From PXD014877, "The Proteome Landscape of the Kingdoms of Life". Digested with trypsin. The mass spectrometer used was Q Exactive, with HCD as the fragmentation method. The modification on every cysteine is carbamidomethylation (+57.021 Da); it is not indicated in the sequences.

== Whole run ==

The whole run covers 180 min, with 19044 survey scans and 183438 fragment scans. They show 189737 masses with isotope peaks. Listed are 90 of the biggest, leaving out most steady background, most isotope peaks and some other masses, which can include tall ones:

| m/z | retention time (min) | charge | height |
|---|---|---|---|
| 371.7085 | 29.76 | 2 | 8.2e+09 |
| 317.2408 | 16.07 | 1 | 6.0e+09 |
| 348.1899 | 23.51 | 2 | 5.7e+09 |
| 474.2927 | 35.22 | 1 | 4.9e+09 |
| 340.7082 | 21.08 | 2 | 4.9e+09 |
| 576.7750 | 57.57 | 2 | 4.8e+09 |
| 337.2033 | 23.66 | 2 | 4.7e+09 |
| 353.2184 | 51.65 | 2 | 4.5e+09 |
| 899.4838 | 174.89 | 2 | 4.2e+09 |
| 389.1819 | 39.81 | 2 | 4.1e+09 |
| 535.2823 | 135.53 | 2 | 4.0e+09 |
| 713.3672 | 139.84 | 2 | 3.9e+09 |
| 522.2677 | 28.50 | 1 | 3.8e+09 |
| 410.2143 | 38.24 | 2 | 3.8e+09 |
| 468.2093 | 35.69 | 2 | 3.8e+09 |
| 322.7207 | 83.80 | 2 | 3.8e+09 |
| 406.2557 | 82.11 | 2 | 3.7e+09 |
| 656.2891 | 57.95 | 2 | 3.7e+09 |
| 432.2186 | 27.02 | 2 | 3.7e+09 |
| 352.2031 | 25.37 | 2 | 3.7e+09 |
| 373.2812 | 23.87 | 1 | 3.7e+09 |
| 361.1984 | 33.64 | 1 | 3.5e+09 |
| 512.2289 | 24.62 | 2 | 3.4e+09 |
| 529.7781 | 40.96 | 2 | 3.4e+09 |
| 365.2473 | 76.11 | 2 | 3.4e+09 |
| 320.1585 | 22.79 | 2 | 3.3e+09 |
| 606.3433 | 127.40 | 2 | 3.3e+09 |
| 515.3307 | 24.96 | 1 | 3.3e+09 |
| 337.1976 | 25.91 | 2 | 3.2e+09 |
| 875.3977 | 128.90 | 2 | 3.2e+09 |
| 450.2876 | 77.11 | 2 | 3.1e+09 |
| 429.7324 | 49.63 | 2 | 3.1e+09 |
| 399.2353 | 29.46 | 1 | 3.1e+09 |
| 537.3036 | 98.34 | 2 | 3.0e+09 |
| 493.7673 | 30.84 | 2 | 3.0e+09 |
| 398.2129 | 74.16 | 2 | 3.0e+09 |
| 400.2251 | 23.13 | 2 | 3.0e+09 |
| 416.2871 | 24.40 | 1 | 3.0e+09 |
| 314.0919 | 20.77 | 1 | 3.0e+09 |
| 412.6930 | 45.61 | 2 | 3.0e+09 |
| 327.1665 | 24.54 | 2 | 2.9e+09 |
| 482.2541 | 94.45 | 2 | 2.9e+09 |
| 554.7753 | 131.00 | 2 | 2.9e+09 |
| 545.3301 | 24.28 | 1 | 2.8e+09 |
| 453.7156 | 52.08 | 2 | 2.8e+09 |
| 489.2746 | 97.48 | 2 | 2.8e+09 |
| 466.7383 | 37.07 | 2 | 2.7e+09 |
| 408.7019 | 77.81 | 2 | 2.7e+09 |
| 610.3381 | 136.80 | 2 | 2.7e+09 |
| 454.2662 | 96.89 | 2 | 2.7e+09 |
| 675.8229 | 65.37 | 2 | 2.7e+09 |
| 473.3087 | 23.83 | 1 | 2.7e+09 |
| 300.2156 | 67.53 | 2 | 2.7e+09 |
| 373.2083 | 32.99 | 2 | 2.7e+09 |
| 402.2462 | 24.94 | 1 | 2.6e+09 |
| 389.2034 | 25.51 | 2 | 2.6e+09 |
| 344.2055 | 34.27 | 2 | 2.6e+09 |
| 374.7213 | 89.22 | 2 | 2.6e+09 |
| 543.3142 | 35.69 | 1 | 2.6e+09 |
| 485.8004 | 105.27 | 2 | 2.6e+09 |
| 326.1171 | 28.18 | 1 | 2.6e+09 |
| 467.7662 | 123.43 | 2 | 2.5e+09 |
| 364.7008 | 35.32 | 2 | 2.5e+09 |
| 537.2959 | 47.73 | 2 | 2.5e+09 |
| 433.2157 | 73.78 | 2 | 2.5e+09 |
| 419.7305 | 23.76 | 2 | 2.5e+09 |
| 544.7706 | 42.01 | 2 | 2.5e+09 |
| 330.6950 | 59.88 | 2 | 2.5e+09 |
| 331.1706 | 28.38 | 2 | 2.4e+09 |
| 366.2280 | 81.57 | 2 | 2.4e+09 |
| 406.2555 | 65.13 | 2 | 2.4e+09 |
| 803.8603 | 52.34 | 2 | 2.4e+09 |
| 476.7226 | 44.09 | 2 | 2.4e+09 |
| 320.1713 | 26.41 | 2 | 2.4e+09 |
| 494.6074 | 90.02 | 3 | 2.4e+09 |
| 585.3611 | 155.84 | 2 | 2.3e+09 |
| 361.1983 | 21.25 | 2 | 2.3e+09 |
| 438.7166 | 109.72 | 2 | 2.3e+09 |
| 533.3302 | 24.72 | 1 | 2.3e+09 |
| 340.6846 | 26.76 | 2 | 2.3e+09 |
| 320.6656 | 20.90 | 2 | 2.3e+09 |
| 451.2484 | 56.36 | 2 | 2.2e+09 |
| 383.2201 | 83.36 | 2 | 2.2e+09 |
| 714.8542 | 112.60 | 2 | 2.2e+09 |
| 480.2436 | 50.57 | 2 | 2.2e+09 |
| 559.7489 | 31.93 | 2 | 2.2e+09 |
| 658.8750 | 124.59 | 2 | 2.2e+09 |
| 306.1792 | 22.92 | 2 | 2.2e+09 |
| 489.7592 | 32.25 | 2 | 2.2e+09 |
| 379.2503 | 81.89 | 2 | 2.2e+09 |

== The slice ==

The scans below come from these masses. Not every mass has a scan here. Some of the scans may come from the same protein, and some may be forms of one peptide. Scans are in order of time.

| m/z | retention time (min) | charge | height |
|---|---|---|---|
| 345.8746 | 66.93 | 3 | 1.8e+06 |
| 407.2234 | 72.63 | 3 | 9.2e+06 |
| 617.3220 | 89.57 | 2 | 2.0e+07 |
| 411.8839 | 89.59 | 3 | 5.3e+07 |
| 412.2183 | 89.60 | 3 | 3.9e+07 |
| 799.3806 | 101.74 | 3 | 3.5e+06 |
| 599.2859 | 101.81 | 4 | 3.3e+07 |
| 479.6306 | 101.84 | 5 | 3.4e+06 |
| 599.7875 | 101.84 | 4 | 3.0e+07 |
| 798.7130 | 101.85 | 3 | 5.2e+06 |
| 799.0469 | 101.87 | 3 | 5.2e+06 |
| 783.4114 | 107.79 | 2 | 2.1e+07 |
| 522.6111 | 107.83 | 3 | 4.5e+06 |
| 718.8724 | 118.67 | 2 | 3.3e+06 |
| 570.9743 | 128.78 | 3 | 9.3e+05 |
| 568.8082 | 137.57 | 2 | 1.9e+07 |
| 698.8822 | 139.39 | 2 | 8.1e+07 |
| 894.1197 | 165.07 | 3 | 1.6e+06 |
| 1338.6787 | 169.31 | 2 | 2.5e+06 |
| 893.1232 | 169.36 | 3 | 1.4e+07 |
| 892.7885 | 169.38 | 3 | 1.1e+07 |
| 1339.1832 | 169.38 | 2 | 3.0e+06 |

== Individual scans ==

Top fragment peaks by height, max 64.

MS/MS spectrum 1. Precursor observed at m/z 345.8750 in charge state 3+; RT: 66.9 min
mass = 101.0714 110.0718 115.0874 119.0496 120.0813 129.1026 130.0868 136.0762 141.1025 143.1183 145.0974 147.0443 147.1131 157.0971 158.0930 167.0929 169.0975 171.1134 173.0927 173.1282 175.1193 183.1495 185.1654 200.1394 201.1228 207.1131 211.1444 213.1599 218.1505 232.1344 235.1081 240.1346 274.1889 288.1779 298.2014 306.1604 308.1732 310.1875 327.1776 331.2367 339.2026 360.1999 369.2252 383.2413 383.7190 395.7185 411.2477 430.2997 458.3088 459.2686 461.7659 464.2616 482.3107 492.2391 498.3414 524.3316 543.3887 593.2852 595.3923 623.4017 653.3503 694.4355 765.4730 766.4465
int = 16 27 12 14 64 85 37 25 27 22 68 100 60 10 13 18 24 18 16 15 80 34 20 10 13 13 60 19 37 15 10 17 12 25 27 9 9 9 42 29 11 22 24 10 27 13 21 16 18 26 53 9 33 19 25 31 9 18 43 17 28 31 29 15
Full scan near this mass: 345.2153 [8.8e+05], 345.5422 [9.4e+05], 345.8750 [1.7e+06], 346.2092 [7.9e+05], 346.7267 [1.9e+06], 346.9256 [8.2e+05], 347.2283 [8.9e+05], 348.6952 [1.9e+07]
Ranked matches: {"TAPAAVLHVR selected as M+1": "99%"}
Peaks accounted for:
175.12 → y1
274.19 → y2
411.25 → y3
524.33 → y4
623.40 → y5
694.44 → y6
765.47 → y7
383.24 → y7^2
173.09 → b2
158.09 → y1-NH3
145.10 → a2
240.13 → int. APA
339.20 → int. PAAV
110.07 → immonium H

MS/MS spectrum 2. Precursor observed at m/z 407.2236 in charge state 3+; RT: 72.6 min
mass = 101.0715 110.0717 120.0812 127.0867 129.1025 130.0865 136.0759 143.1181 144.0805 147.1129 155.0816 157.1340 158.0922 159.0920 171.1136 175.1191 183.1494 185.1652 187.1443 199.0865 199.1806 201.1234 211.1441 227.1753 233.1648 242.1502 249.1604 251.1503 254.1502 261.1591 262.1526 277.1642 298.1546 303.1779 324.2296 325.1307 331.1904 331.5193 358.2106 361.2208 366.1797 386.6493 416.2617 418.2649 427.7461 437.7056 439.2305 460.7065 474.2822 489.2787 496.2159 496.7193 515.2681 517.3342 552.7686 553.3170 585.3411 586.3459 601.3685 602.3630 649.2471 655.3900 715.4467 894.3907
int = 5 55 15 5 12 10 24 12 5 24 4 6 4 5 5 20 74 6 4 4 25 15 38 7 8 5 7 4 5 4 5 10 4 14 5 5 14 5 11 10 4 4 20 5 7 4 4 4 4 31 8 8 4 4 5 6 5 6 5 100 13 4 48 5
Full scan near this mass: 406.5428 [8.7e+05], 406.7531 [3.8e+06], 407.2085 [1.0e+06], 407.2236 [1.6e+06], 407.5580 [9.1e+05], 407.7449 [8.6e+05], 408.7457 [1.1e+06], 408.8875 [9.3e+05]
Ranked matches: {"DLHSTLHLGAR": "65%", "DLHSTLHIGAR": "10%"}
Peaks accounted for (best match):
175.12 → y1
303.18 → y3
416.26 → y4
553.32 → y5
277.16 → y5^2
427.75 → y8^2
366.18 → b3
158.09 → y1-NH3
201.12 → a2
110.07 → immonium H

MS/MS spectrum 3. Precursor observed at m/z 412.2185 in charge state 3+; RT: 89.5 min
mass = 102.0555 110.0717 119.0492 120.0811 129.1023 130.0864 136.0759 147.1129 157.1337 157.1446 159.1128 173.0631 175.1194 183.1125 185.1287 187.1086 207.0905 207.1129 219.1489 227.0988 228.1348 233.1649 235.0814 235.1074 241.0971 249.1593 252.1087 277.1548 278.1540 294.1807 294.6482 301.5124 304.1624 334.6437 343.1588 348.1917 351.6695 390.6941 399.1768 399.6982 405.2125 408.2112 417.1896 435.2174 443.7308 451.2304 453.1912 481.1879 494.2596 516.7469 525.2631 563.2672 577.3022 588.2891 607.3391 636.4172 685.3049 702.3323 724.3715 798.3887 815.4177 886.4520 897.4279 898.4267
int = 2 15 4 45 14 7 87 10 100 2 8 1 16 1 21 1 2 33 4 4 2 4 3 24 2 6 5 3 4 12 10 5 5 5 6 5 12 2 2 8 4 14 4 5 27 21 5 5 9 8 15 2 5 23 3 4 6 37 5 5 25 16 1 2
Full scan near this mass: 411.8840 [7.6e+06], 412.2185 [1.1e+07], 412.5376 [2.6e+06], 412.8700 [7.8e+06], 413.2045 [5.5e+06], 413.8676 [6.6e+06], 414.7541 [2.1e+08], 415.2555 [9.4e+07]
Ranked matches: {"ALYALNHFER selected as M+1": "99%"}
Peaks accounted for:
175.12 → y1
304.16 → y2
451.23 → y3
588.29 → y4
294.65 → y4^2
702.33 → y5
351.67 → y5^2
815.42 → y6
408.21 → y6^2
886.45 → y7
443.73 → y7^2
525.26 → y8^2
185.13 → b2
348.19 → b3
685.30 → y5-NH3
343.16 → y5-NH3^2
798.39 → y6-NH3
399.70 → y6-NH3^2
435.22 → y7-NH3^2
516.75 → y8-NH3^2
157.13 → a2
207.11 → int. YA-CO
228.13 → int. LN
235.11 → int. YA
249.16 → int. LY-CO
252.11 → int. NH
277.15 → int. LY
399.18 → int. NHF
102.06 → immonium E
110.07 → immonium H
120.08 → immonium F
136.08 → immonium Y

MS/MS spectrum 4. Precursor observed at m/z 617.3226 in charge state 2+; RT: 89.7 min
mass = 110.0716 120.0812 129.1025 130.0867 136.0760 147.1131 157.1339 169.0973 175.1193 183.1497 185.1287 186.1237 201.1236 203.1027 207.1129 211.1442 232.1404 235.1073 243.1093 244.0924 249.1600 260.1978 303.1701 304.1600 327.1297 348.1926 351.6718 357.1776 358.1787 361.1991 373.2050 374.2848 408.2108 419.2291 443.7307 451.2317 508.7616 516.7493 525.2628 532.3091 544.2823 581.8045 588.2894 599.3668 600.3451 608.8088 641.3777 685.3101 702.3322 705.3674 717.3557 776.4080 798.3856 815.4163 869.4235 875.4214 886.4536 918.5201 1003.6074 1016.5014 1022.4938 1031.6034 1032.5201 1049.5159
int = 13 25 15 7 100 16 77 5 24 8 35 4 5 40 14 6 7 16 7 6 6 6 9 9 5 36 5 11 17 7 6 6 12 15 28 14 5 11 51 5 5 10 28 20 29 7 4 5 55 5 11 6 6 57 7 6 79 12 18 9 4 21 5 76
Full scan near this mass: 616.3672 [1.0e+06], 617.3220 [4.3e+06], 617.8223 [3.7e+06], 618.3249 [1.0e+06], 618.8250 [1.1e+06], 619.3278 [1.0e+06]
Ranked matches: {"ALYALNHFER": "99%"}
Peaks accounted for:
175.12 → y1
304.16 → y2
451.23 → y3
588.29 → y4
702.33 → y5
351.67 → y5^2
815.42 → y6
408.21 → y6^2
886.45 → y7
443.73 → y7^2
1049.52 → y8
525.26 → y8^2
581.80 → y9^2
185.13 → b2
348.19 → b3
419.23 → b4
532.31 → b5
685.31 → y5-NH3
798.39 → y6-NH3
869.42 → y7-NH3
516.75 → y8-NH3^2
157.13 → a2
608.81 → precursor-NH3^2
207.11 → int. YA-CO
235.11 → int. YA
110.07 → immonium H
120.08 → immonium F
136.08 → immonium Y

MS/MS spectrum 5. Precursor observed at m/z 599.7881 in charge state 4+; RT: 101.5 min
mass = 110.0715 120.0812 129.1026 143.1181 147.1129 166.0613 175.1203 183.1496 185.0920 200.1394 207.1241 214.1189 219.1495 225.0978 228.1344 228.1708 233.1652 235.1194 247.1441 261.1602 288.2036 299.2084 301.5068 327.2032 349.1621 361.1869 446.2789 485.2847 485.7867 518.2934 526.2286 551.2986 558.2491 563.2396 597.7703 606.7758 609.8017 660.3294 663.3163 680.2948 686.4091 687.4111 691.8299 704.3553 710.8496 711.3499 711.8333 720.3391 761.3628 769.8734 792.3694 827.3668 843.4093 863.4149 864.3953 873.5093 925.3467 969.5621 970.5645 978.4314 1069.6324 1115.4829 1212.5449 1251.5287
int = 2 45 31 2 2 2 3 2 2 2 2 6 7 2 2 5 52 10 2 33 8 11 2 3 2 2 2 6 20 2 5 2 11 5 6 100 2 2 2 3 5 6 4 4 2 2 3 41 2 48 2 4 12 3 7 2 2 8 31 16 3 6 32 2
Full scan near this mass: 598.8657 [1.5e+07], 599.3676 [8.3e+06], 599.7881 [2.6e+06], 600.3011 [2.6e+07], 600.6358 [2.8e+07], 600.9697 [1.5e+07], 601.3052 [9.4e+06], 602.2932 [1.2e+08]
Ranked matches: {"SHSDVPGFFTTGNALADQHAGHK selected as M+2": "90%"}
Peaks accounted for:
147.11 → y1
792.37 → y7
863.41 → y8
609.80 → y12^2
660.33 → y13^2
710.85 → y14^2
225.10 → b2
526.23 → b5
680.29 → b7
827.37 → b8
129.10 → y1-H2O
110.07 → immonium H
120.08 → immonium F
711.35 → y14^2 M+1

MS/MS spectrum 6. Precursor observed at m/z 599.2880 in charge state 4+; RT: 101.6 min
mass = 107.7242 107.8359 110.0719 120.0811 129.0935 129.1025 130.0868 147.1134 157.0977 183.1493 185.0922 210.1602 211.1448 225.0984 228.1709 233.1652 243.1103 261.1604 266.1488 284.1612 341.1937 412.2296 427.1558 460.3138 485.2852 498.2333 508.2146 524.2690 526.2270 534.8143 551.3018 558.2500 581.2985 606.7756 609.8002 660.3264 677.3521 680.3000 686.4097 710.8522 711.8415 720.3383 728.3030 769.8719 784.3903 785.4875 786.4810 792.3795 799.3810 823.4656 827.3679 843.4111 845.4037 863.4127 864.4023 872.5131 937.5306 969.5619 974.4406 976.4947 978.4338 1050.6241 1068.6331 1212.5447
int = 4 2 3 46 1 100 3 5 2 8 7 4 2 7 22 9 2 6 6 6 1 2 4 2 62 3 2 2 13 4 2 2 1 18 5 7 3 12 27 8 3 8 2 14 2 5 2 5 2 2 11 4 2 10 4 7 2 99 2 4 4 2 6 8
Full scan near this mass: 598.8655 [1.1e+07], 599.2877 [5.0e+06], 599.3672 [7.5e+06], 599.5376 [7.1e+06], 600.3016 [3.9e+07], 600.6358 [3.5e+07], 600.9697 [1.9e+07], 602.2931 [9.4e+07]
Ranked matches: {"SHSDVPGFFTTGNALADQHAGHK": "99%"}
Peaks accounted for:
147.11 → y1
341.19 → y3
412.23 → y4
677.35 → y6
792.38 → y7
863.41 → y8
976.49 → y9
524.27 → y10^2
581.30 → y11^2
609.80 → y12^2
660.33 → y13^2
710.85 → y14^2
784.39 → y15^2
225.10 → b2
427.16 → b4
526.23 → b5
680.30 → b7
827.37 → b8
974.44 → b9
129.10 → y1-H2O
130.09 → y1-NH3
845.40 → y8-H2O
508.21 → b5-H2O
498.23 → a5
243.11 → int. GNA
110.07 → immonium H
120.08 → immonium F

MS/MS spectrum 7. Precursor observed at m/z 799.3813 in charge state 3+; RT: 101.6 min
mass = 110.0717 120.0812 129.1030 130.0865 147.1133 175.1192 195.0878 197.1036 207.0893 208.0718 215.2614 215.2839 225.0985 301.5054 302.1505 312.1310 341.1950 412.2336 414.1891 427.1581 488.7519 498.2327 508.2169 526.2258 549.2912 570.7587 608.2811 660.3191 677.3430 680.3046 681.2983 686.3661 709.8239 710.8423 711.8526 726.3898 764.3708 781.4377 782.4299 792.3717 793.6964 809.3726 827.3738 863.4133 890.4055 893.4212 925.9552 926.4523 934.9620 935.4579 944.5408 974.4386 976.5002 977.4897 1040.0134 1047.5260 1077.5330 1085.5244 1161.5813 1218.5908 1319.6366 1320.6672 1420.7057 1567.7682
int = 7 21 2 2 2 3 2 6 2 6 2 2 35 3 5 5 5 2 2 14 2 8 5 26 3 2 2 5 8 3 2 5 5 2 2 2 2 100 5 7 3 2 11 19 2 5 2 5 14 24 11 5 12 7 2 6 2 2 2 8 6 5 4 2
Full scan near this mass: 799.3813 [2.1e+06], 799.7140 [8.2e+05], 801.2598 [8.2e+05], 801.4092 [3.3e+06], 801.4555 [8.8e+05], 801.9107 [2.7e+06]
Ranked matches: {"SHSDVPGFFTTGNALADQHAGHK selected as M+2": "99%"}
Peaks accounted for:
147.11 → y1
341.20 → y3
412.23 → y4
549.29 → y5
677.34 → y6
792.37 → y7
863.41 → y8
976.50 → y9
488.75 → y9^2
1047.53 → y10
1161.58 → y11
1218.59 → y12
1319.64 → y13
660.32 → y13^2
1420.71 → y14
710.84 → y14^2
1567.77 → y15
934.96 → y18^2
1085.52 → y21^2
225.10 → b2
312.13 → b3
427.16 → b4
526.23 → b5
680.30 → b7
827.37 → b8
414.19 → b8^2
974.44 → b9
709.82 → b14^2
129.10 → y1-H2O
130.09 → y1-NH3
925.96 → y18-H2O^2
926.45 → y18-NH3^2
207.09 → b2-H2O
508.22 → b5-H2O
608.28 → b12-H2O^2
197.10 → a2
498.23 → a5
195.09 → int. GH
302.15 → int. PGF
110.07 → immonium H
120.08 → immonium F
935.46 → y18^2 M+1

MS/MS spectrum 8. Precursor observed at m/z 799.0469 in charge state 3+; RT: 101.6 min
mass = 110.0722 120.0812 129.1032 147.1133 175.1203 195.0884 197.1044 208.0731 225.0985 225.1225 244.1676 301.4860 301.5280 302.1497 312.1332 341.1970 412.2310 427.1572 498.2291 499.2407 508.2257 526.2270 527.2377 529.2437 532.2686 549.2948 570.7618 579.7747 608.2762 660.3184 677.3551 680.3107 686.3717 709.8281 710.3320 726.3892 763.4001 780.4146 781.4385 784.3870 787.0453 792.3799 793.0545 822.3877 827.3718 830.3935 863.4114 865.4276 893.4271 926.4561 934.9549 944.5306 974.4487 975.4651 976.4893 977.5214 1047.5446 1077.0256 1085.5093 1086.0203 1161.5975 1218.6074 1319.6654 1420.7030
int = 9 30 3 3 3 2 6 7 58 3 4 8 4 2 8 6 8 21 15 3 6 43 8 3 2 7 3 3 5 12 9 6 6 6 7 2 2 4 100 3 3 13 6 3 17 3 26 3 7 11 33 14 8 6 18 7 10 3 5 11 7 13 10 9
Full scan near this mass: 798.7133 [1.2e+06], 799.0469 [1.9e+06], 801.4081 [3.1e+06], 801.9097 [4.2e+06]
Ranked matches: {"SHSDVPGFFTTGNALADQHAGHK selected as M+1": "99%"}
Peaks accounted for:
147.11 → y1
341.20 → y3
412.23 → y4
549.29 → y5
677.36 → y6
792.38 → y7
863.41 → y8
976.49 → y9
1047.54 → y10
1161.60 → y11
1218.61 → y12
1319.67 → y13
660.32 → y13^2
1420.70 → y14
784.39 → y15^2
934.95 → y18^2
1085.51 → y21^2
225.10 → b2
312.13 → b3
427.16 → b4
526.23 → b5
680.31 → b7
827.37 → b8
974.45 → b9
709.83 → b14^2
129.10 → y1-H2O
532.27 → y5-NH3
926.46 → y18-NH3^2
975.47 → y19-H2O^2
1077.03 → y21-NH3^2
508.23 → b5-H2O
529.24 → b10-H2O^2
579.77 → b11-H2O^2
608.28 → b12-H2O^2
197.10 → a2
793.05 → precursor-NH3^3
195.09 → int. GH
302.15 → int. PGF
110.07 → immonium H
120.08 → immonium F
710.33 → b14^2 M+1
1086.02 → y21^2 M+1

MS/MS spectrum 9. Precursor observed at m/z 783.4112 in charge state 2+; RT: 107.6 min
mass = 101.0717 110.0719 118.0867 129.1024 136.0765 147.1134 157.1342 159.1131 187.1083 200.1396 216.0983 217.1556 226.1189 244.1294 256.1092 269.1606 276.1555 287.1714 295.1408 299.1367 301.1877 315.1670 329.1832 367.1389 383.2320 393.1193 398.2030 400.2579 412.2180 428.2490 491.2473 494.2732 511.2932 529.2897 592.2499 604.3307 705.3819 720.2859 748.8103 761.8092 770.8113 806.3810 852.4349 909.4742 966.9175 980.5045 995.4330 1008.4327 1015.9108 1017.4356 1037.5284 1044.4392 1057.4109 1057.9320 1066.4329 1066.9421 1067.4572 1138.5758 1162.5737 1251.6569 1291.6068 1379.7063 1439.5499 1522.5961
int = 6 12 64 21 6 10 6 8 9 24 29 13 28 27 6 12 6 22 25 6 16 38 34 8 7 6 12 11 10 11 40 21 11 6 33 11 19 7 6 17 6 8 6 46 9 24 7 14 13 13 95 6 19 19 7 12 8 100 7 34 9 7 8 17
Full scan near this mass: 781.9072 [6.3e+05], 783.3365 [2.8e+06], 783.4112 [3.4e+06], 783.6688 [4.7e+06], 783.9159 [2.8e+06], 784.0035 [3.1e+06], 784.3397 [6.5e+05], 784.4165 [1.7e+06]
Ranked matches: {"VSGALTGAGFTISQEK": "99%"}
Peaks accounted for:
147.11 → y1
276.16 → y2
491.25 → y4
604.33 → y5
705.38 → y6
909.47 → y8
980.50 → y9
1037.53 → y10
1138.58 → y11
1251.66 → y12
1379.71 → y14
187.11 → b2
244.13 → b3
315.17 → b4
428.25 → b5
129.10 → y1-H2O
226.12 → b3-H2O
511.29 → b6-H2O
159.11 → a2
287.17 → a4
400.26 → a5
216.10 → int. SQ
329.18 → int. ISQ
101.07 → immonium Q

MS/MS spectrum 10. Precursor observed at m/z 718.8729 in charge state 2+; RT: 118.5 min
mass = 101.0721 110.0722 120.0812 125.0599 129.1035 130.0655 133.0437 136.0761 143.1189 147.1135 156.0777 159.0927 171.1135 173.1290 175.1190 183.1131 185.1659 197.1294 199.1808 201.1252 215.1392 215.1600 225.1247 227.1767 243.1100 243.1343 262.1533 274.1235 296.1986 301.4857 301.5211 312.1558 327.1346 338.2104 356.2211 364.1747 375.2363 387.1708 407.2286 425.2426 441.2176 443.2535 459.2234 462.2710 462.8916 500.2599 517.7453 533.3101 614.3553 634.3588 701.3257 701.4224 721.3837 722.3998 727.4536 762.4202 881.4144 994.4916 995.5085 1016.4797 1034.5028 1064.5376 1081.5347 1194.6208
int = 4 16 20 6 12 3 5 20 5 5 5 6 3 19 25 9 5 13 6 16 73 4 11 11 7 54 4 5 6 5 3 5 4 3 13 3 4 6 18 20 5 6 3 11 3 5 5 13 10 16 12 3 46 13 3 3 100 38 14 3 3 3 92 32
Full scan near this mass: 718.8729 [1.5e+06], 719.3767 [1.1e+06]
Ranked matches: {"EILSLCSTASLSR": "99%"}
Peaks accounted for:
175.12 → y1
262.15 → y2
375.24 → y3
462.27 → y4
533.31 → y5
634.36 → y6
721.38 → y7
881.41 → y8
441.22 → y8^2
994.49 → y9
1081.53 → y10
1194.62 → y11
243.13 → b2
356.22 → b3
443.25 → b4
225.12 → b2-H2O
338.21 → b3-H2O
425.24 → b4-H2O
215.14 → a2
173.13 → int. LS-CO
183.11 → int. LS-H2O
199.18 → int. IL-CO
201.13 → int. LS
227.18 → int. IL
274.12 → int. LC
133.04 → immonium C(cam)

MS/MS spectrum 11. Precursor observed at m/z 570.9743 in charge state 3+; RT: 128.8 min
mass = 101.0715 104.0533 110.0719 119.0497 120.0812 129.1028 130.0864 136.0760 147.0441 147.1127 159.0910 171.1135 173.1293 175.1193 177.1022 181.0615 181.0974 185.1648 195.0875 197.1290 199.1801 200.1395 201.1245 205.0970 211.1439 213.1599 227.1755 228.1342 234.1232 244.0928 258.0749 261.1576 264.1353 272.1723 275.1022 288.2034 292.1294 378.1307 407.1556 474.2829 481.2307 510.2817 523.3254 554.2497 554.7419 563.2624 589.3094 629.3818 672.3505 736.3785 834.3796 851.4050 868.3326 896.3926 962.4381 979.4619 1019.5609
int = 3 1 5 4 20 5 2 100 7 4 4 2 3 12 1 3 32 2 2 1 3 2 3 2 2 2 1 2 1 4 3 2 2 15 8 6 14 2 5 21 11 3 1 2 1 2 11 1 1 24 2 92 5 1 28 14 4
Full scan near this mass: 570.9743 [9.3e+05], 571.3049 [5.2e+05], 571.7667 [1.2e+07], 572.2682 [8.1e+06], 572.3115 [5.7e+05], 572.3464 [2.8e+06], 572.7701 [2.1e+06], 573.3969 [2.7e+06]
Ranked matches: not identified

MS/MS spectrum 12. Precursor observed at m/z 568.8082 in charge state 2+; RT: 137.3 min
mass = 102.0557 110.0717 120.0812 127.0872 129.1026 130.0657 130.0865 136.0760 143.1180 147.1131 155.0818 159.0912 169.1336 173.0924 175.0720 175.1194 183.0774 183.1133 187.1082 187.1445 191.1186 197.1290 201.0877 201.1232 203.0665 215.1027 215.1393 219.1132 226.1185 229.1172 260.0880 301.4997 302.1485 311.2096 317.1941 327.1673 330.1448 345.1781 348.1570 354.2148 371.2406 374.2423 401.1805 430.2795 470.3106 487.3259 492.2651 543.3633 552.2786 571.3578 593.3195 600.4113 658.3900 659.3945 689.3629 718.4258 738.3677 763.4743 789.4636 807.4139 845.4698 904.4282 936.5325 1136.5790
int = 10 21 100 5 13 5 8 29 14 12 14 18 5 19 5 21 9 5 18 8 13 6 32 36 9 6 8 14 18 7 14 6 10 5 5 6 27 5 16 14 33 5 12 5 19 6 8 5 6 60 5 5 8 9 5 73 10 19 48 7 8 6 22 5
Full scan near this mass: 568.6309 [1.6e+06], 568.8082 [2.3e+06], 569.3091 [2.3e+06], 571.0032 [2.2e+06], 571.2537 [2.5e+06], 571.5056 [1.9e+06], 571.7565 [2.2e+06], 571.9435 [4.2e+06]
Ranked matches: {"EAFAFTVPVR": "99%"}
Peaks accounted for:
175.12 → y1
371.24 → y3
470.31 → y4
571.36 → y5
718.43 → y6
789.46 → y7
936.53 → y8
201.09 → b2
348.16 → b3
354.21 → y3-NH3
183.08 → b2-H2O
330.14 → b3-H2O
401.18 → b4-H2O
102.06 → a1
173.09 → a2
169.13 → int. VP-CO
183.11 → int. TV-H2O
191.12 → int. AF-CO
197.13 → int. VP
201.12 → int. TV
219.11 → int. AF
120.08 → immonium F
Probably co-isolated: SDGIYIINLK (2+, m/z 568.32): y1 147.11, b2 203.07, b3 260.09, y3 374.24, y4 487.33, y5 600.41, y6 763.47

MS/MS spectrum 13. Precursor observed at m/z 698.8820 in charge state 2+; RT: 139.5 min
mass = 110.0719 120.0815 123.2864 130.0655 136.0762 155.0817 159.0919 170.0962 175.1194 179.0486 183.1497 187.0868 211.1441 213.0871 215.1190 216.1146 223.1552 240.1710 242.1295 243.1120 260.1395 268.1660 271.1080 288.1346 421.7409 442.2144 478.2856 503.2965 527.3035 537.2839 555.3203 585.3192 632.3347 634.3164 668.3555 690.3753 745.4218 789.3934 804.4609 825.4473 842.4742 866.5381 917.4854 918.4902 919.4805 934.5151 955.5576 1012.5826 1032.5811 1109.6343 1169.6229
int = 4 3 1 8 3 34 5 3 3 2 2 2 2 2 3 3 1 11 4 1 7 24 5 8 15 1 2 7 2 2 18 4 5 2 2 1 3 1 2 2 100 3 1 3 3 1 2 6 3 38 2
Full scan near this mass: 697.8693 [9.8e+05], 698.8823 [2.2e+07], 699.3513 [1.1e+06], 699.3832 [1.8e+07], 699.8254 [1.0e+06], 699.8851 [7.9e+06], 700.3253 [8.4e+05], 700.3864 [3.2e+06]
Ranked matches: {"WTPGIPLEGAVTR": "99%"}
Peaks accounted for:
175.12 → y1
503.30 → y5
632.33 → y6
745.42 → y7
842.47 → y8
421.74 → y8^2
955.56 → y9
478.29 → y9^2
1012.58 → y10
1109.63 → y11
555.32 → y11^2
288.13 → b2
442.21 → b4
825.45 → y8-NH3
537.28 → b5-H2O
260.14 → a2
690.38 → precursor-NH3^2
155.08 → int. PG
183.15 → int. IP-CO
211.14 → int. IP
268.17 → int. PGI
159.09 → immonium W

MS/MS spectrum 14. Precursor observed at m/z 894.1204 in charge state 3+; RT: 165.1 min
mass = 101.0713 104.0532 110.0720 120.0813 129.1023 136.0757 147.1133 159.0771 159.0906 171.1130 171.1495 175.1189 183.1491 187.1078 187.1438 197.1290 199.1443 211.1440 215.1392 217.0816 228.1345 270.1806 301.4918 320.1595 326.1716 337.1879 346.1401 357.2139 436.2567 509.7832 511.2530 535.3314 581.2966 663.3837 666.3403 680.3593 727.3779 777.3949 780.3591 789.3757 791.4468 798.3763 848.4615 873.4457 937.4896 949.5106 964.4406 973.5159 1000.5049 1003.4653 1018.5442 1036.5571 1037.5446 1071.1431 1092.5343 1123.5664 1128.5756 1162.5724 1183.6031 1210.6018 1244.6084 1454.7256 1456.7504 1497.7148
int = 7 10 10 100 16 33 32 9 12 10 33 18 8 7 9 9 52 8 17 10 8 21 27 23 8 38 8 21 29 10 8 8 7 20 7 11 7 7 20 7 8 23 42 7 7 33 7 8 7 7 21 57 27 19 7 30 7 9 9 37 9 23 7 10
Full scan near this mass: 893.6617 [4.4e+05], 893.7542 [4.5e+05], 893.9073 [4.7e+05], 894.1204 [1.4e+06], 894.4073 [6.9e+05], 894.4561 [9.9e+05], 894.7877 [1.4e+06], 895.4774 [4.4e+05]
Ranked matches: {"VVASPLDGPTVFTDASSSTGQGAVVW(kyn)K": "90%"}
Peaks accounted for:
147.11 → y1
337.19 → y2
436.26 → y3
535.33 → y4
663.38 → y6
791.45 → y7
848.46 → y8
949.51 → y9
1123.57 → y11
1210.60 → y12
1497.71 → y15
1162.57 → y23^2
199.14 → b2
270.18 → b3
357.21 → b4
937.49 → b10
1036.56 → b11
129.10 → y1-H2O
320.16 → y2-NH3
1018.54 → b11-H2O
171.15 → a2
159.08 → int. AS
171.11 → int. VA
183.15 → int. PL-CO
211.14 → int. PL
217.08 → int. TD
228.13 → int. GAV
326.17 → int. PLD
581.30 → int. PLDGPT
101.07 → immonium Q
120.08 → immonium F
159.09 → immonium W

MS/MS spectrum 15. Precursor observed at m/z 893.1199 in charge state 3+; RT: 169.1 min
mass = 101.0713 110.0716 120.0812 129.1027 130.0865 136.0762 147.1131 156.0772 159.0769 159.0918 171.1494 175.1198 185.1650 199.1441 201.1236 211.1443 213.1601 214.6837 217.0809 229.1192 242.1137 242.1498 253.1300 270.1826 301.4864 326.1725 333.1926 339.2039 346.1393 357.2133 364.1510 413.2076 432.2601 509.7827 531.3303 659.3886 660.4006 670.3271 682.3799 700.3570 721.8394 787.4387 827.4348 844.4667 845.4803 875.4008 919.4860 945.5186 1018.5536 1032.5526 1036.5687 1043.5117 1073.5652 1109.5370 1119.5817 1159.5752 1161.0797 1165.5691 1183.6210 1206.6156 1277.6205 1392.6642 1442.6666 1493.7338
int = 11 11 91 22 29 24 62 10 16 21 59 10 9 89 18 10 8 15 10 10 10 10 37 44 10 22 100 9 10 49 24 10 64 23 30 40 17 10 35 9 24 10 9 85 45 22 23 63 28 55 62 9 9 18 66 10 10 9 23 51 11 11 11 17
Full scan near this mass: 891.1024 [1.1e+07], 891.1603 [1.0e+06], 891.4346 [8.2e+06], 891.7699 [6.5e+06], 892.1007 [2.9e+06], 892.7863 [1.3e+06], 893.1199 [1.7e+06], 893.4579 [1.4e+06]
Ranked matches: {"VVASPLDGPTVFTDASSSTGQGAVVWK selected as M+1": "99%"}
Peaks accounted for:
147.11 → y1
333.19 → y2
432.26 → y3
531.33 → y4
659.39 → y6
787.44 → y7
844.47 → y8
945.52 → y9
1032.55 → y10
1119.58 → y11
1206.62 → y12
1392.66 → y14
1493.73 → y15
199.14 → b2
270.18 → b3
357.21 → b4
682.38 → b7
1036.57 → b11
129.10 → y1-H2O
130.09 → y1-NH3
827.43 → y8-NH3
339.20 → b4-H2O
919.49 → b10-H2O
1018.55 → b11-H2O
171.15 → a2
159.08 → int. AS
201.12 → int. TV
211.14 → int. PL
217.08 → int. TD
229.12 → int. LD
326.17 → int. PLD
346.14 → int. FTD-H2O
364.15 → int. FTD
101.07 → immonium Q
120.08 → immonium F
159.09 → immonium W

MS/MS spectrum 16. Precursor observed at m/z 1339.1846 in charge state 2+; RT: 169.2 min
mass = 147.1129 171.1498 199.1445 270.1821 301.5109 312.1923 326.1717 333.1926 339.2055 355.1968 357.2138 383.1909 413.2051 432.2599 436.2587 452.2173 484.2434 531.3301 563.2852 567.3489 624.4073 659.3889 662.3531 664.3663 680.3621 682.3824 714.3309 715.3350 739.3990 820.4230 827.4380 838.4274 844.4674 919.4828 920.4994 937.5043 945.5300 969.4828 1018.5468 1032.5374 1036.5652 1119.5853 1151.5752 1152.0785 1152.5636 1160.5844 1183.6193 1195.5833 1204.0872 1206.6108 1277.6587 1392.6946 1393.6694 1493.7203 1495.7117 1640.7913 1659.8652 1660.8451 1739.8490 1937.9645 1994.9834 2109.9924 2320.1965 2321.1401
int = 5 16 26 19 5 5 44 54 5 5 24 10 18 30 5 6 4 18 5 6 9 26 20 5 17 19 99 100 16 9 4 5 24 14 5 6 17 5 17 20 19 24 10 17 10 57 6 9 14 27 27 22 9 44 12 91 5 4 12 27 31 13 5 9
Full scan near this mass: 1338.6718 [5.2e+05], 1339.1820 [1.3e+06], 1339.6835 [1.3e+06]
Ranked matches: {"VVASPLDGPTVFTDASSSTGQGAVVWK selected as M+1": "99%"}
Peaks accounted for:
147.11 → y1
333.19 → y2
432.26 → y3
531.33 → y4
659.39 → y6
844.47 → y8
945.53 → y9
1032.54 → y10
1119.59 → y11
1206.61 → y12
1277.66 → y13
1392.69 → y14
1493.72 → y15
1640.79 → y16
1739.85 → y17
1937.96 → y19
969.48 → y19^2
1994.98 → y20
2109.99 → y21
1160.58 → y23^2
1204.09 → y24^2
199.14 → b2
270.18 → b3
357.21 → b4
567.35 → b6
682.38 → b7
739.40 → b8
937.50 → b10
1036.57 → b11
1183.62 → b12
827.44 → y8-NH3
1151.58 → y23-H2O^2
1152.08 → y23-NH3^2
1195.58 → y24-NH3^2
339.21 → b4-H2O
436.26 → b5-H2O
664.37 → b7-H2O
919.48 → b10-H2O
1018.55 → b11-H2O
171.15 → a2
326.17 → int. PLD
355.20 → int. VASP
383.19 → int. PLDG
413.21 → int. SPLD

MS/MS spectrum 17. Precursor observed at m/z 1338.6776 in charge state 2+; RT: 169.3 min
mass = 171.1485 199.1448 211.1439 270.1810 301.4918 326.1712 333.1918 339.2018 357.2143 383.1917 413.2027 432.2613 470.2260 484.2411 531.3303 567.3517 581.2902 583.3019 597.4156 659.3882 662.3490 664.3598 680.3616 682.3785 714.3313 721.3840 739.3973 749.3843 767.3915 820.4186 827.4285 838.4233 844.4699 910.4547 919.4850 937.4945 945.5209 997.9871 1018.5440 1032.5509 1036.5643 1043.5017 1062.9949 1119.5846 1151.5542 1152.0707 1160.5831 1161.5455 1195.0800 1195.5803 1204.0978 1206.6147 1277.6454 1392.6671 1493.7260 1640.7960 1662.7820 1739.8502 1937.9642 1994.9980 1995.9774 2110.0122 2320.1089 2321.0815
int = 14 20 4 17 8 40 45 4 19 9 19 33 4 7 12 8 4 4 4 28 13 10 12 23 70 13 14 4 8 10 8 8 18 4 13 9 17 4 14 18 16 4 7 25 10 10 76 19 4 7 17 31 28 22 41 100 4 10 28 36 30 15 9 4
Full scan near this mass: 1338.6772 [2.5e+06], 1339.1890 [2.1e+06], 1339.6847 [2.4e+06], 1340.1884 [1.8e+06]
Compared with scan 14, the neutral mass is about 4.00 Da lighter. Shared peaks include that scan's b2, b3, b4, b10 and b11. Shifted by that mass: scan 14's y2 to 333.19, y3 to 432.26, y4 to 531.33, y6 to 659.39, y8 to 844.47.
Ranked matches: {"VVASPLDGPTVFTDASSSTGQGAVVWK": "99%"}
Peaks accounted for:
333.19 → y2
432.26 → y3
531.33 → y4
659.39 → y6
844.47 → y8
945.52 → y9
1032.55 → y10
1119.58 → y11
1206.61 → y12
1277.65 → y13
1392.67 → y14
1493.73 → y15
1640.80 → y16
1739.85 → y17
1937.96 → y19
1995.00 → y20
997.99 → y20^2
2110.01 → y21
1160.58 → y23^2
1204.10 → y24^2
199.14 → b2
270.18 → b3
357.21 → b4
567.35 → b6
682.38 → b7
739.40 → b8
937.49 → b10
1036.56 → b11
1152.07 → y23-NH3^2
1195.08 → y24-H2O^2
1195.58 → y24-NH3^2
339.20 → b4-H2O
664.36 → b7-H2O
721.38 → b8-H2O
919.49 → b10-H2O
1018.54 → b11-H2O
171.15 → a2
211.14 → int. PL
326.17 → int. PLD
383.19 → int. PLDG
413.20 → int. SPLD
581.29 → int. PLDGPT

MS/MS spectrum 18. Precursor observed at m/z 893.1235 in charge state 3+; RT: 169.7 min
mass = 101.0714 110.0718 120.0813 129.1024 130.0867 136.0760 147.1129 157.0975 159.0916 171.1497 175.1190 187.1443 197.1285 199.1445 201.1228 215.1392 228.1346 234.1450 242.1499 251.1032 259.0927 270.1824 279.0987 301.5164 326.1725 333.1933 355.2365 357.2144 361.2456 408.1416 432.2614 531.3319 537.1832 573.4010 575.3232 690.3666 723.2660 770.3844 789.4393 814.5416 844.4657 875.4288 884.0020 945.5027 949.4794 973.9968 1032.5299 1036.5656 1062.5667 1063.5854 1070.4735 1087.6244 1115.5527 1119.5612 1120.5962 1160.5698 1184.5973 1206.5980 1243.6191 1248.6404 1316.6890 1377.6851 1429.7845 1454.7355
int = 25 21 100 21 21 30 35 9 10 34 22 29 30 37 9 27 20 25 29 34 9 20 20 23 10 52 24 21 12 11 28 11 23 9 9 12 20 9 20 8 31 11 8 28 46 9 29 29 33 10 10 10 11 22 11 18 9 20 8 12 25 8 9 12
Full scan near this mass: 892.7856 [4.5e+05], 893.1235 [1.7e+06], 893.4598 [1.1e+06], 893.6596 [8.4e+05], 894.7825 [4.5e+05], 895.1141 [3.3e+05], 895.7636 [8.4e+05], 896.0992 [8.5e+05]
Ranked matches: {"VVASPLDGPTVFTDASSSTGQGAVVWK selected as M+1": "99%"}
Peaks accounted for:
147.11 → y1
333.19 → y2
432.26 → y3
531.33 → y4
844.47 → y8
945.50 → y9
1032.53 → y10
1119.56 → y11
1206.60 → y12
1160.57 → y23^2
199.14 → b2
270.18 → b3
357.21 → b4
1036.57 → b11
129.10 → y1-H2O
130.09 → y1-NH3
171.15 → a2
201.12 → int. TV
228.13 → int. GAV
326.17 → int. PLD
101.07 → immonium Q
120.08 → immonium F
159.09 → immonium W

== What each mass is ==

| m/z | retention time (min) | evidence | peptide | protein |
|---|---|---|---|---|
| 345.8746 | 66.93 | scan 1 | TAPAAVLHVR selected as M+1 | Uncharacterized protein (A0A8V0XSC3) |
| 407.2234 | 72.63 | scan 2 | DLHSTLHLGAR (uncertain) | Uncharacterized protein (A0A8V0XSC3), if the peptide is right |
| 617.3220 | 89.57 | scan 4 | ALYALNHFER | Uncharacterized protein (A0A8V0XSC3) |
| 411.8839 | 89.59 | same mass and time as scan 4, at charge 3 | ALYALNHFER | Uncharacterized protein (A0A8V0XSC3) |
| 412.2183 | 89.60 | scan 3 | ALYALNHFER selected as M+1 | Uncharacterized protein (A0A8V0XSC3) |
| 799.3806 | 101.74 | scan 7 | SHSDVPGFFTTGNALADQHAGHK selected as M+2 | Uncharacterized protein (A0A8V0XSC3) |
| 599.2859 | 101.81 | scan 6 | SHSDVPGFFTTGNALADQHAGHK | Uncharacterized protein (A0A8V0XSC3) |
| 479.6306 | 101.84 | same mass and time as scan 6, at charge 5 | SHSDVPGFFTTGNALADQHAGHK | Uncharacterized protein (A0A8V0XSC3) |
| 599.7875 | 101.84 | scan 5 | SHSDVPGFFTTGNALADQHAGHK selected as M+2 | Uncharacterized protein (A0A8V0XSC3) |
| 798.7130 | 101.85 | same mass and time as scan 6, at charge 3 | SHSDVPGFFTTGNALADQHAGHK | Uncharacterized protein (A0A8V0XSC3) |
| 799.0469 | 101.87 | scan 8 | SHSDVPGFFTTGNALADQHAGHK selected as M+1 | Uncharacterized protein (A0A8V0XSC3) |
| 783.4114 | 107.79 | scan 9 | VSGALTGAGFTISQEK | Uncharacterized protein (A0A8V0XSC3) |
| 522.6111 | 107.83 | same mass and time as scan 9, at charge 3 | VSGALTGAGFTISQEK | Uncharacterized protein (A0A8V0XSC3) |
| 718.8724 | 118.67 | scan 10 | EILSLCSTASLSR | Uncharacterized protein (A0A8V0XSC3) |
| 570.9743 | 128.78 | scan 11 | unknown | - |
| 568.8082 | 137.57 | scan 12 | EAFAFTVPVR | Uncharacterized protein (A0A8V0XSC3) |
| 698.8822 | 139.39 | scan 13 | WTPGIPLEGAVTR | Uncharacterized protein (A0A8V0XSC3) |
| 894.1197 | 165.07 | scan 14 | VVASPLDGPTVFTDASSSTGQGAVVW(kyn)K | a variant or close relative of Uncharacterized protein (A0A8V0XSC3) |
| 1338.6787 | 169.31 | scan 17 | VVASPLDGPTVFTDASSSTGQGAVVWK | a variant or close relative of Uncharacterized protein (A0A8V0XSC3) |
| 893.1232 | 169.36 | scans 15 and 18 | VVASPLDGPTVFTDASSSTGQGAVVWK selected as M+1 | a variant or close relative of Uncharacterized protein (A0A8V0XSC3) |
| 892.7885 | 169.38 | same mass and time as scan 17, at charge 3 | VVASPLDGPTVFTDASSSTGQGAVVWK | a variant or close relative of Uncharacterized protein (A0A8V0XSC3) |
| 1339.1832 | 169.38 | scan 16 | VVASPLDGPTVFTDASSSTGQGAVVWK selected as M+1 | a variant or close relative of Uncharacterized protein (A0A8V0XSC3) |

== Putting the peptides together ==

- Scans 1, 3, 4, 5, 6, 7, 8, 9, 10, 12, 13, 14, 15, 16, 17 and 18: 8 peptides of Uncharacterized protein (A0A8V0XSC3) or of its close relatives. Scan 2 may belong here too.